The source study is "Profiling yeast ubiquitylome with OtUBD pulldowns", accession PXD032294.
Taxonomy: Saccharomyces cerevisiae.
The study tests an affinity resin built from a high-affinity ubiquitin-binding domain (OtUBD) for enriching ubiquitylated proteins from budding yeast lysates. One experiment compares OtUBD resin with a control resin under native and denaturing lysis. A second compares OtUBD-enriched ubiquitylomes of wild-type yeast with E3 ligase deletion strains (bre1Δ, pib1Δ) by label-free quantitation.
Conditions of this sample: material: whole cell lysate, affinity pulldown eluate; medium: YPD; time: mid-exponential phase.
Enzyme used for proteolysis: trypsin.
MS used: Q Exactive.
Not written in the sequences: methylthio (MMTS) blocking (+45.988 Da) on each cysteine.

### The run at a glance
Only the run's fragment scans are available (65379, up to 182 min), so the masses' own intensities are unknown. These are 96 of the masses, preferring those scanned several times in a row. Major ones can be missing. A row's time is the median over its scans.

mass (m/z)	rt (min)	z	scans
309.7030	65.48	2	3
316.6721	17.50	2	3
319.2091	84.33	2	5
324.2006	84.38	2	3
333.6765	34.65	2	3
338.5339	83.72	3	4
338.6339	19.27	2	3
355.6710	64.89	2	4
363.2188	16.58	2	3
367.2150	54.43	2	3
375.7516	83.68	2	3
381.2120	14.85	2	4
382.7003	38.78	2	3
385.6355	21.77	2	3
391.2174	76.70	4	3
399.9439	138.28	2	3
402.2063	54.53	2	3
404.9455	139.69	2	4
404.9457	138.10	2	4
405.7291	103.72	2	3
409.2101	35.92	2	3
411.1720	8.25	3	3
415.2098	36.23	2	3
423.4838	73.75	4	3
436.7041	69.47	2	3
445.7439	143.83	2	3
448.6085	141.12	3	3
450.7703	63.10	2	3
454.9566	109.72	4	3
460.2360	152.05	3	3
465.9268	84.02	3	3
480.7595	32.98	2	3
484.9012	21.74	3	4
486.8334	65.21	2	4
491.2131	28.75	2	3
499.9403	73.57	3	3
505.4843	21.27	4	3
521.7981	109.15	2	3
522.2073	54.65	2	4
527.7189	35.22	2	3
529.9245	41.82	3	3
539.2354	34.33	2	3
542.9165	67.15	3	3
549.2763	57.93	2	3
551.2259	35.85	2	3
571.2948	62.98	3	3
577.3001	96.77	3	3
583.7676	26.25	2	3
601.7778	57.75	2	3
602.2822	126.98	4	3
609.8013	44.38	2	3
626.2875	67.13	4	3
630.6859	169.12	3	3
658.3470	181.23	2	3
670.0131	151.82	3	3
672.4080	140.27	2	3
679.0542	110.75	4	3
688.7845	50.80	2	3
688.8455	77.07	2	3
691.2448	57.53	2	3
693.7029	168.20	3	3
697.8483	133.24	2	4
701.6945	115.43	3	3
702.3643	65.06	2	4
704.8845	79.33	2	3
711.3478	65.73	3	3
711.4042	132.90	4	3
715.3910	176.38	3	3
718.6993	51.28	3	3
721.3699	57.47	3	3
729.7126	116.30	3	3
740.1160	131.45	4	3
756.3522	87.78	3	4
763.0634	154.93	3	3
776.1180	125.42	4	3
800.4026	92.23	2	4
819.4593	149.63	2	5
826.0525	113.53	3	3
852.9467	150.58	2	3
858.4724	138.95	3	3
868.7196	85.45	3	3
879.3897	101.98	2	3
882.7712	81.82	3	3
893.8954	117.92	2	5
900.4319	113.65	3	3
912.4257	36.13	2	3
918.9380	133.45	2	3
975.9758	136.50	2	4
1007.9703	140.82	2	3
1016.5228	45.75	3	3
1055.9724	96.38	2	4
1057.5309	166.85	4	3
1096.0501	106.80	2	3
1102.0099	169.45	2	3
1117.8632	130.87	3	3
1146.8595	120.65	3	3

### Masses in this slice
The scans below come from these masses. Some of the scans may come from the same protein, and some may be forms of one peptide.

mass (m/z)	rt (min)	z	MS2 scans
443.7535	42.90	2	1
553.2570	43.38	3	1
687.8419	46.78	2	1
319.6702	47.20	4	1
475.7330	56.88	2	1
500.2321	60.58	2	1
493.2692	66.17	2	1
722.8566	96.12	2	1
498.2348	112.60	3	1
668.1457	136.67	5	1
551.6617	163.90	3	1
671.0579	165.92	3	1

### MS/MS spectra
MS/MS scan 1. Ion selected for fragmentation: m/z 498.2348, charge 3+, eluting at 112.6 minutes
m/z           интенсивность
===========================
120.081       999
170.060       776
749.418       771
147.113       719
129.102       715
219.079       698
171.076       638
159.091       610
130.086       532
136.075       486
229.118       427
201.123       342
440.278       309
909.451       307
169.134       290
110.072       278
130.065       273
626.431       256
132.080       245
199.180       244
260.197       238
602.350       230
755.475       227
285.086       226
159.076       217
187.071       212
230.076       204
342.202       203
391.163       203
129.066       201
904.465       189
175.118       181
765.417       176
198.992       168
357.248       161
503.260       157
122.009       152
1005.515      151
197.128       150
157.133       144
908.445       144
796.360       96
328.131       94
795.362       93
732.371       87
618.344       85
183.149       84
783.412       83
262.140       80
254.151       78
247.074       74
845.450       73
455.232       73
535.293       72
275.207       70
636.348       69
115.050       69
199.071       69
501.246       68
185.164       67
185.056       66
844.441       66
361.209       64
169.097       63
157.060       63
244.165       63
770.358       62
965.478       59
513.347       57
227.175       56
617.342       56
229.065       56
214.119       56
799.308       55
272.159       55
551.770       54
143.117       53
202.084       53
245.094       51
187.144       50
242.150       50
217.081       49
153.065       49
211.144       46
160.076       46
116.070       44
Assigned peaks:
y1	147.113
y2	260.197
y3	357.248
y4	513.347
y5	626.431
y6	755.475
y7	904.465
y8	1005.515
y8²⁺	503.260
y1-H2O	129.102
y1-NH3	130.086
y9-H2O²⁺	551.770
imm(W)	159.091
Hits:
- WDADTCELRPIK - almost certain
From: Aminodeoxychorismate synthase (ABZ1, P37254)

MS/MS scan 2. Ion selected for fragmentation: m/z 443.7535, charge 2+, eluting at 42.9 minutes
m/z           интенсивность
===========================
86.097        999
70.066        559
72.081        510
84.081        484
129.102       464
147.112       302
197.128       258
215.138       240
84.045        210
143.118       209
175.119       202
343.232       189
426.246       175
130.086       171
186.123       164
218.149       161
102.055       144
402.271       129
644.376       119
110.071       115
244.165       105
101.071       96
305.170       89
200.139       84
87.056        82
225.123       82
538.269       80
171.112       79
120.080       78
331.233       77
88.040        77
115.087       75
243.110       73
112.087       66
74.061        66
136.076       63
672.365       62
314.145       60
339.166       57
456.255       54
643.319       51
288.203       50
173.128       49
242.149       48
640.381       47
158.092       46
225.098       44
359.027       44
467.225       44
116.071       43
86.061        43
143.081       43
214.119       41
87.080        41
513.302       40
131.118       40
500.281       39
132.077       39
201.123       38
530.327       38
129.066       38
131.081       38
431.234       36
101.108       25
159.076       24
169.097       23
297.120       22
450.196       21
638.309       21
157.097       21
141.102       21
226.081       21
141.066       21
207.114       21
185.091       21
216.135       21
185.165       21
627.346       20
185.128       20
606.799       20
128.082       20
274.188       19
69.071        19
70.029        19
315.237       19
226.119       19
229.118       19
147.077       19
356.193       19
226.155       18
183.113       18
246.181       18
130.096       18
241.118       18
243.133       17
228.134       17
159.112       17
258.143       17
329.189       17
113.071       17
Assigned peaks:
y1	147.112
y2	218.149
y3	331.233
y4	402.271
y5	530.327
y6	644.376
b2	243.133
y1-H2O	129.102
y1-NH3	130.086
y2-H2O	200.139
y2-NH3	201.123
y5-NH3	513.302
y6-NH3	627.346
b2-H2O	225.123
b3-H2O	339.166
b4-H2O	467.225
a1	102.055
a2	215.138
int(NQA)	314.145
int(LNQ)	356.193
imm(E-H2O)	84.045
imm(K-NH3)	84.081
imm(L/I)	86.097
imm(N)	87.056
imm(Q)	101.071
imm(K)	101.108
Hits:
- ELNQALAK - almost certain
From: Sister chromatid cohesion protein PDS5 (PDS5, Q04264)

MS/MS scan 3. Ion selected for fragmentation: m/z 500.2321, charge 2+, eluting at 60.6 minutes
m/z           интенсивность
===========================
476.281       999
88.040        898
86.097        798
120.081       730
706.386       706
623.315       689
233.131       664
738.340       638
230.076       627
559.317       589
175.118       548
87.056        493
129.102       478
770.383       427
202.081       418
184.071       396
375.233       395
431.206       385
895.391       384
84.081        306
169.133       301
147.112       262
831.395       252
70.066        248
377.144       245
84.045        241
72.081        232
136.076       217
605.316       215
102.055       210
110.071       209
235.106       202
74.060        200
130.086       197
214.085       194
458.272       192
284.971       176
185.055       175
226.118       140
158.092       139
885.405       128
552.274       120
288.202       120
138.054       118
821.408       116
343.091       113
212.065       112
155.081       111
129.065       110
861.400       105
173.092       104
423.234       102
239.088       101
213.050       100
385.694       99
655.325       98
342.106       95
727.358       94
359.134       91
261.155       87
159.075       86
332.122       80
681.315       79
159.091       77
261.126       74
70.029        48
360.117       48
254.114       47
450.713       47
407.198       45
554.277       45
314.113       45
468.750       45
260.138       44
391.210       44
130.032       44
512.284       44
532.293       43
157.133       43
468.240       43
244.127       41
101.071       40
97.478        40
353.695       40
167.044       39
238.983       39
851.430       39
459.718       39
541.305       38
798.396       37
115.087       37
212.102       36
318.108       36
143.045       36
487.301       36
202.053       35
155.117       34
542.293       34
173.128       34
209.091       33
Assigned peaks:
y1	175.118
y2	288.202
y3	375.233
y4	476.281
y5	623.315
y6	770.383
y6²⁺	385.694
y7	885.405
b2	230.076
b3	377.144
y1-NH3	158.092
y4-H2O	458.272
y5-CH4SO	559.317
y6-CH4SO	706.386
y6-CH4SO²⁺	353.695
y7-CH4SO	821.408
b2-H2O	212.065
b2-NH3	213.050
b3-H2O	359.134
b3-NH3	360.117
a1	87.056
a2	202.081
imm(T)	74.060
imm(L/I)	86.097
imm(D)	88.040
imm(F)	120.081
Hits:
- NDFM[+15.9949]TSLR - almost certain
From: NAD-dependent malic enzyme, mitochondrial (MAE1, P36013)

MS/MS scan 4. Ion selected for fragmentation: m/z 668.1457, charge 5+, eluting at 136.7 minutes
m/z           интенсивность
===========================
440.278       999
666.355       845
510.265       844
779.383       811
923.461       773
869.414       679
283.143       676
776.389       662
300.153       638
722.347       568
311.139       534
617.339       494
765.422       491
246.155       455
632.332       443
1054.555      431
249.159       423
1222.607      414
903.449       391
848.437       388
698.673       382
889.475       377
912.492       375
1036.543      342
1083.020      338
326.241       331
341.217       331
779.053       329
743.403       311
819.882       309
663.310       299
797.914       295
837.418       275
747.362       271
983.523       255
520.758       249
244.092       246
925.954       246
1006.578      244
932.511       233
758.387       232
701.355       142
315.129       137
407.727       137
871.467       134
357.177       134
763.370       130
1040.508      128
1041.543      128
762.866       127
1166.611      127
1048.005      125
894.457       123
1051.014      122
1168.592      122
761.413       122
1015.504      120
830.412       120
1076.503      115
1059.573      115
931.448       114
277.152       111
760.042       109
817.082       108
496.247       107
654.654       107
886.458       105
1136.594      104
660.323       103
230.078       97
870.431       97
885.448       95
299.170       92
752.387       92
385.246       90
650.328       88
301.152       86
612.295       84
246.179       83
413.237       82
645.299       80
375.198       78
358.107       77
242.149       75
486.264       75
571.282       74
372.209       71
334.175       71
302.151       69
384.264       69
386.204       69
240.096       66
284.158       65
Assigned peaks:
y2	246.155
y3	375.198
y5	632.332
y6	747.362
y8	903.449
y9	1040.508
y9²⁺	520.758
y10²⁺	571.282
y13²⁺	762.866
y14²⁺	819.882
y15²⁺	869.414
y16²⁺	925.954
y17³⁺	660.323
y18³⁺	698.673
y19²⁺	1083.020
y19³⁺	722.347
y20³⁺	760.042
y21³⁺	779.053
b3	326.241
b8	761.413
b10	889.475
b12	1059.573
y8-H2O	885.448
y11-H2O	1222.607
y11-NH3²⁺	612.295
y15-CH4SO²⁺	837.418
y19-CH4SO²⁺	1051.014
b8-H2O	743.403
b10-H2O	871.467
int(AGL)	242.149
int(AGLG)	299.170
int(IAD)	300.153
int(ADQ)	315.129
int(IYG)	334.175
int(QIV)	341.217
int(DQI)	357.177
y13²⁺+i	763.370
y21³⁺+i	779.383
y8-H2O+i	886.458
Hits:
- VLIYGAGSAGLGIADQIVNHM[+15.9949]VTHGVDKEEAR - almost certain
From: NAD-dependent malic enzyme, mitochondrial (MAE1, P36013)

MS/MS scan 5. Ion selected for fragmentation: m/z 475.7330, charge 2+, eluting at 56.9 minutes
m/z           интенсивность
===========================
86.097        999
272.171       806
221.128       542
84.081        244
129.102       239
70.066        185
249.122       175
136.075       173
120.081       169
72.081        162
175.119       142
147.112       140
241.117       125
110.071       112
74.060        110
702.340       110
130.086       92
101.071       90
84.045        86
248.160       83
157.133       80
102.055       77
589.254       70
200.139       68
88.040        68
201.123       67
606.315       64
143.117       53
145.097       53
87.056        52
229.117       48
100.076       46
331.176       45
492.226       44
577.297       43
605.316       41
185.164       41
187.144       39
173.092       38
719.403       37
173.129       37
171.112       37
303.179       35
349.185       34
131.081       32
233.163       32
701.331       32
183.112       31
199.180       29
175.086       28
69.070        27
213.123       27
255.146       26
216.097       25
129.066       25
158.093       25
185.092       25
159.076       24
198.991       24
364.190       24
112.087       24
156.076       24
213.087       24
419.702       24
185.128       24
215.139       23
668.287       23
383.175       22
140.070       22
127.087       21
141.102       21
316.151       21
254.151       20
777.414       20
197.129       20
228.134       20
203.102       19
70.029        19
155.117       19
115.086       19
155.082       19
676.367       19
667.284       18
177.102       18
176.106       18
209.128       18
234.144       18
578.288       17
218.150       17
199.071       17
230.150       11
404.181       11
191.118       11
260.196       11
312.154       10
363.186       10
Assigned peaks:
y1	175.119
y2	272.171
y5	589.254
y6	702.340
b2	249.122
y1-NH3	158.093
y2-NH3	255.146
a1	74.060
a2	221.128
int(DP-CO)	185.092
int(ID-CO)	201.123
int(DP)	213.087
int(ID)	229.117
int(IDS)	316.151
imm(P)	70.066
imm(L/I)	86.097
imm(D)	88.040
imm(R-NH3)	112.087
imm(F)	120.081
Hits:
- TFIDSDPR - highly likely
From: Sister chromatid cohesion protein PDS5 (PDS5, Q04264)

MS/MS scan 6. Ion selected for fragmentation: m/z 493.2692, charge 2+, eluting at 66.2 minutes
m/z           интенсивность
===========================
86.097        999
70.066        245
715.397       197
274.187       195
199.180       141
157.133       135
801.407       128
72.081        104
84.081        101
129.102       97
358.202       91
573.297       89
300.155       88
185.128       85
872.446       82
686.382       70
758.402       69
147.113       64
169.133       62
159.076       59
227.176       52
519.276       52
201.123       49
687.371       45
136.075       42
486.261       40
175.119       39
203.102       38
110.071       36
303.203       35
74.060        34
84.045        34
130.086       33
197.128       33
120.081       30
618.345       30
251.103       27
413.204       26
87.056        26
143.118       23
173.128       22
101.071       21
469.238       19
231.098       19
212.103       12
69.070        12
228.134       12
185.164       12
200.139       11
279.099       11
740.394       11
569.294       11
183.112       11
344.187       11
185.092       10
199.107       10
Assigned peaks:
y1	175.119
y2	274.187
y4	486.261
y5	573.297
y6	686.382
y7	801.407
y8	872.446
b2	185.128
b3	300.155
y4-NH3	469.238
a2	157.133
int(IS-CO)	173.128
int(IS-H2O)	183.112
int(SP)	185.092
int(IS)	201.123
int(DISP)	413.204
imm(P)	70.066
imm(V)	72.081
imm(L/I)	86.097
Hits:
- IADISPDVR - almost certain
From: Sister chromatid cohesion protein PDS5 (PDS5, Q04264)

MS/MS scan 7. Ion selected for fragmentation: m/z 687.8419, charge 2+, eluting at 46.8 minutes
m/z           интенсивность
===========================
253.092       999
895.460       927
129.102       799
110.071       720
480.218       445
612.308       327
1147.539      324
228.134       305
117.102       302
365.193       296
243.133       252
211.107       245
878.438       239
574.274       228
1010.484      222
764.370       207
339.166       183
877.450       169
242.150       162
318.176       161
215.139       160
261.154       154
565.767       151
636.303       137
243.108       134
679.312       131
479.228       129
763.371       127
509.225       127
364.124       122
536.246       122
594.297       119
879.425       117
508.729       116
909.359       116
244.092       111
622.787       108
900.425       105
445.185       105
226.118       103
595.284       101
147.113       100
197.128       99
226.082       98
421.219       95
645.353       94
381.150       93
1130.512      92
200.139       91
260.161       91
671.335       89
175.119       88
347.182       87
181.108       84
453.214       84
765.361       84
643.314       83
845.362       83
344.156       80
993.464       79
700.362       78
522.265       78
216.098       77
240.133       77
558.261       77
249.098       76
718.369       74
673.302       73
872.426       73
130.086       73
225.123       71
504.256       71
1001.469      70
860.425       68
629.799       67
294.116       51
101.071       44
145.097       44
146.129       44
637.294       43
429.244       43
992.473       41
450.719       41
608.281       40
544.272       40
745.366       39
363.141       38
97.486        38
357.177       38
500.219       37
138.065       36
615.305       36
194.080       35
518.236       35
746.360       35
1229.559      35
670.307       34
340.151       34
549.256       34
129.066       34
Assigned peaks:
y2	260.161
y5	612.308
y8	895.460
y9	1010.484
y10	1147.539
y10²⁺	574.274
b2	228.134
b3	365.193
b4	480.218
b7	763.371
b8	900.425
b8²⁺	450.719
b9	1001.469
b10²⁺	558.261
y2-H2O	242.150
y2-NH3	243.133
y3-NH3	357.177
y5-H2O	594.297
y5-NH3	595.284
y8-H2O	877.450
y8-NH3	878.438
y9-H2O	992.473
y9-NH3	993.464
y10-NH3	1130.512
y10-NH3²⁺	565.767
y11-NH3²⁺	629.799
b2-NH3	211.107
b3-H2O	347.182
b7-H2O	745.366
b10-H2O²⁺	549.256
a2	200.139
int(TN)	216.098
int(NQ)	243.108
int(HD)	253.092
int(TNQ)	344.156
int(QHD)	381.150
int(PSVH)	421.219
int(PSVHT)	522.265
int(PSVHTN)	636.303
imm(Q)	101.071
imm(H)	110.071
Hits:
- VQHDPSVHTNQL - almost certain
From: NAD-dependent malic enzyme, mitochondrial (MAE1, P36013)

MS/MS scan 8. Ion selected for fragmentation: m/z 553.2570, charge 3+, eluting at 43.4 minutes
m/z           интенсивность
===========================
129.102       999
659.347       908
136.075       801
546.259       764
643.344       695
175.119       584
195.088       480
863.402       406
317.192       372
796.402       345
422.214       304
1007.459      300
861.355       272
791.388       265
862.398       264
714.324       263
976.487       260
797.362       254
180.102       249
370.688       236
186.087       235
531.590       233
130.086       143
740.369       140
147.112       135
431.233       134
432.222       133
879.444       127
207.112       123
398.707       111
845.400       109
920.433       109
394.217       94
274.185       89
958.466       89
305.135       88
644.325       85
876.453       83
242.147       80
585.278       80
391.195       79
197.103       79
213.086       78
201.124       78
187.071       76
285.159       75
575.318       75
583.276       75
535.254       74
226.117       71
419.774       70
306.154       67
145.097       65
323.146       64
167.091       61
Assigned peaks:
y1	175.119
y3	317.192
y4	432.222
y5	546.259
y6	659.347
y7	796.402
y7²⁺	398.707
b2	195.088
b3	323.146
b4	422.214
b5	585.278
b6	714.324
b7	861.355
y8-CH4SO	879.444
b3-H2O	305.135
b7-CH4SO	797.362
a2	167.091
a4	394.217
prec-CH4SO³⁺	531.590
int(GQ)	186.087
int(DA)	187.071
int(QVY)	391.195
imm(Y)	136.075
Hits:
- HGQVYEM[+15.9949]HLNDAAR at M+1 - almost certain
From: Aminodeoxychorismate synthase (ABZ1, P37254)

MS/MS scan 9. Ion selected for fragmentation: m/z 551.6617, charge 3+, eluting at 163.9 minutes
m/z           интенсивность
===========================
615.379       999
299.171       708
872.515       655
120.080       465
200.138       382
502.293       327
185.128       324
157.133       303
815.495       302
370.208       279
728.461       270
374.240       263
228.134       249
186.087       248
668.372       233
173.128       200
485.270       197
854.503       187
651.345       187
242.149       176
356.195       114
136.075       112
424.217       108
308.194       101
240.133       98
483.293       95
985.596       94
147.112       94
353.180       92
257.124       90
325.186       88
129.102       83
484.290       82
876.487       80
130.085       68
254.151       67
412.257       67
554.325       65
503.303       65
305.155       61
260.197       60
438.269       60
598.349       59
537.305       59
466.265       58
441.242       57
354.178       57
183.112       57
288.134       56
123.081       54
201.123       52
Assigned peaks:
y1	147.112
y2	260.197
y3	374.240
y4	502.293
y5	615.379
y5²⁺	308.194
y6	728.461
y7	815.495
y8	872.515
y9	985.596
b2	185.128
b3	299.171
b4	412.257
b5	483.293
b6	554.325
b7	668.372
y1-H2O	129.102
y1-NH3	130.085
y4-H2O	484.290
y4-NH3	485.270
y5-NH3	598.349
y8-H2O	854.503
b5-NH3	466.265
b6-NH3	537.305
b7-NH3	651.345
a2	157.133
int(SI-CO)	173.128
int(SI-H2O)	183.112
int(AN)	186.087
int(NL-CO)	200.138
int(SI)	201.123
int(NL)	228.134
int(LQ)	242.149
int(AAN)	257.124
int(ANLA)	370.208
Hits:
- IANLAANLGSILQNLK - almost certain
From: Putative alanyl-tRNA editing protein alaX (YNL040W, P53960)

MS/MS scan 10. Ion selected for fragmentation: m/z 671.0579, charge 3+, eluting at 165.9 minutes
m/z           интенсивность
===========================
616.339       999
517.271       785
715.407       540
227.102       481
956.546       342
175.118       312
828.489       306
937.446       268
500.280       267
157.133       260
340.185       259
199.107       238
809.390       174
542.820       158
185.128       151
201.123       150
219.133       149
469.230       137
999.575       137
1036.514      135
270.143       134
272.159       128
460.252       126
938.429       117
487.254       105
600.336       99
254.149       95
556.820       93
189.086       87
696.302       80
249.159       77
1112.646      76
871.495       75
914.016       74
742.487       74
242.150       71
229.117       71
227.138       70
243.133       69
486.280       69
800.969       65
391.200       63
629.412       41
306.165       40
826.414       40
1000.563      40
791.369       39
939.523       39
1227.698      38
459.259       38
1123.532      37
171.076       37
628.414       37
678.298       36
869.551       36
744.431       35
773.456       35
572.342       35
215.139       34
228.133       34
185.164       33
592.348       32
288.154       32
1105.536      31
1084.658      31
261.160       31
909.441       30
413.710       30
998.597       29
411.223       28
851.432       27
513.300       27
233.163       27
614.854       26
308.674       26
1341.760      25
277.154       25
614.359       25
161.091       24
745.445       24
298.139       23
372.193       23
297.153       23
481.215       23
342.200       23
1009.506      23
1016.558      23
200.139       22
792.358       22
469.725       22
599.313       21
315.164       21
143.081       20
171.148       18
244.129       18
Assigned peaks: nothing assigned
Hits: none found

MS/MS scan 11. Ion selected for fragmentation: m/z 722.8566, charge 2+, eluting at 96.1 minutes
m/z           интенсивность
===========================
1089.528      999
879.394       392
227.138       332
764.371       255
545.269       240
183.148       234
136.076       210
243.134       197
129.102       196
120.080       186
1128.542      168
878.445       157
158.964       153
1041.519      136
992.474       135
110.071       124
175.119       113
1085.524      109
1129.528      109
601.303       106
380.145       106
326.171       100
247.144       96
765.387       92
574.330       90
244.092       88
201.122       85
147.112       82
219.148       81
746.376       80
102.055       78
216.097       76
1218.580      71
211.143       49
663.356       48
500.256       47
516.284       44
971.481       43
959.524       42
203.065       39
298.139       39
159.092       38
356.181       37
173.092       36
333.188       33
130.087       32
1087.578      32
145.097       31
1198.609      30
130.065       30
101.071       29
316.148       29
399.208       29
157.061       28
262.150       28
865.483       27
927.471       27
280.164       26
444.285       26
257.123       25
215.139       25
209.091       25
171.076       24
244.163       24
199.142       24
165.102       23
Assigned peaks:
y1	175.119
y2	262.150
y3	399.208
y4	500.256
y5	601.303
y6	764.371
y7	879.394
y8	992.474
y9	1089.528
y9²⁺	545.269
y10	1218.580
b2	227.138
b3	356.181
a2	199.142
int(PI-CO)	183.148
int(PI)	211.143
int(LE-CO)	215.139
int(LE)	243.134
int(PID)	326.171
int(DYT)	380.145
imm(E)	102.055
imm(H)	110.071
imm(Y)	136.076
Hits:
- [+42.0106]-ALEPIDYTTHSR - almost certain
From: Actin-binding protein (ABP1, P15891)

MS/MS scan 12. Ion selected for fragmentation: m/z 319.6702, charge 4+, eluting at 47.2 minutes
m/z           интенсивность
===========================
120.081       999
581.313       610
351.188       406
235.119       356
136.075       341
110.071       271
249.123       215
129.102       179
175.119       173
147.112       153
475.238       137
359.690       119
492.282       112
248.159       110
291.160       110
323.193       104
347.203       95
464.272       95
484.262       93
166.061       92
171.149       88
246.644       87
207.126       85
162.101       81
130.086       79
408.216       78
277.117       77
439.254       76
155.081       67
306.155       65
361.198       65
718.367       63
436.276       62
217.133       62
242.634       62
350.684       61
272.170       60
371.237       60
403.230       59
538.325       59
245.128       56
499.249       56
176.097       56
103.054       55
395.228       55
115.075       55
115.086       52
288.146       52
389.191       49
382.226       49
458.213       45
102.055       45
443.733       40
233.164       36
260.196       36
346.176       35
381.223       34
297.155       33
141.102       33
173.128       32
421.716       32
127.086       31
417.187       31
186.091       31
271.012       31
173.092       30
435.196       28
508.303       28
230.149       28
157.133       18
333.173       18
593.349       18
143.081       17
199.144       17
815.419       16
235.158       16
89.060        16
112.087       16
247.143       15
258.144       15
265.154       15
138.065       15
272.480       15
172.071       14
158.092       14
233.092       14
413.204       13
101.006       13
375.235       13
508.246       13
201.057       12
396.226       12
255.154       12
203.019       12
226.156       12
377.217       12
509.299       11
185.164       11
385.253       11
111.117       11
Assigned peaks:
y1	175.119
y3	347.203
y4	484.262
y4²⁺	242.634
y5	581.313
y5²⁺	291.160
y6	718.367
y6²⁺	359.690
y7	815.419
y7²⁺	408.216
y7³⁺	272.480
y8²⁺	443.733
y1-NH3	158.092
y6-H2O²⁺	350.684
y9-H2O²⁺	499.249
a2	233.164
int(APH)	306.155
int(EAPH)	435.196
imm(E)	102.055
imm(H)	110.071
imm(R-NH3)	112.087
imm(F)	120.081
Hits:
- IFEAPHPHATR - almost certain
From: NAD-dependent malic enzyme, mitochondrial (MAE1, P36013)

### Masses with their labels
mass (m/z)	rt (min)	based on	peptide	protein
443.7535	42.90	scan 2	ELNQALAK	PDS5
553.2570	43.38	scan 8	HGQVYEM[+15.9949]HLNDAAR at M+1	ABZ1
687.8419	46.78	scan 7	VQHDPSVHTNQL	MAE1
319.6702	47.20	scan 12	IFEAPHPHATR	MAE1
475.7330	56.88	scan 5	TFIDSDPR	PDS5
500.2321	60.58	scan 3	NDFM[+15.9949]TSLR	MAE1
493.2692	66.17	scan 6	IADISPDVR	PDS5
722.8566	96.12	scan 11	[+42.0106]-ALEPIDYTTHSR	ABP1
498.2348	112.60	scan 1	WDADTCELRPIK	ABZ1
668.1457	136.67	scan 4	VLIYGAGSAGLGIADQIVNHM[+15.9949]VTHGVDKEEAR	MAE1
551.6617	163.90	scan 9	IANLAANLGSILQNLK	YNL040W
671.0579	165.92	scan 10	unlabelled	-

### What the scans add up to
- Scans 1 and 8: 2 peptides of Aminodeoxychorismate synthase (ABZ1, P37254). These scans cover residues 134-147 and 585-596 of its 787 residues.
- Scans 2, 5 and 6: 3 peptides of Sister chromatid cohesion protein PDS5 (PDS5, Q04264). These scans cover residues 330-338 and 358-373 of its 1277 residues.
- Scans 3, 4, 7 and 12: 4 peptides of NAD-dependent malic enzyme, mitochondrial (MAE1, P36013). These scans cover residues 77-87, 157-164, 382-413 and 658-669 of its 669 residues.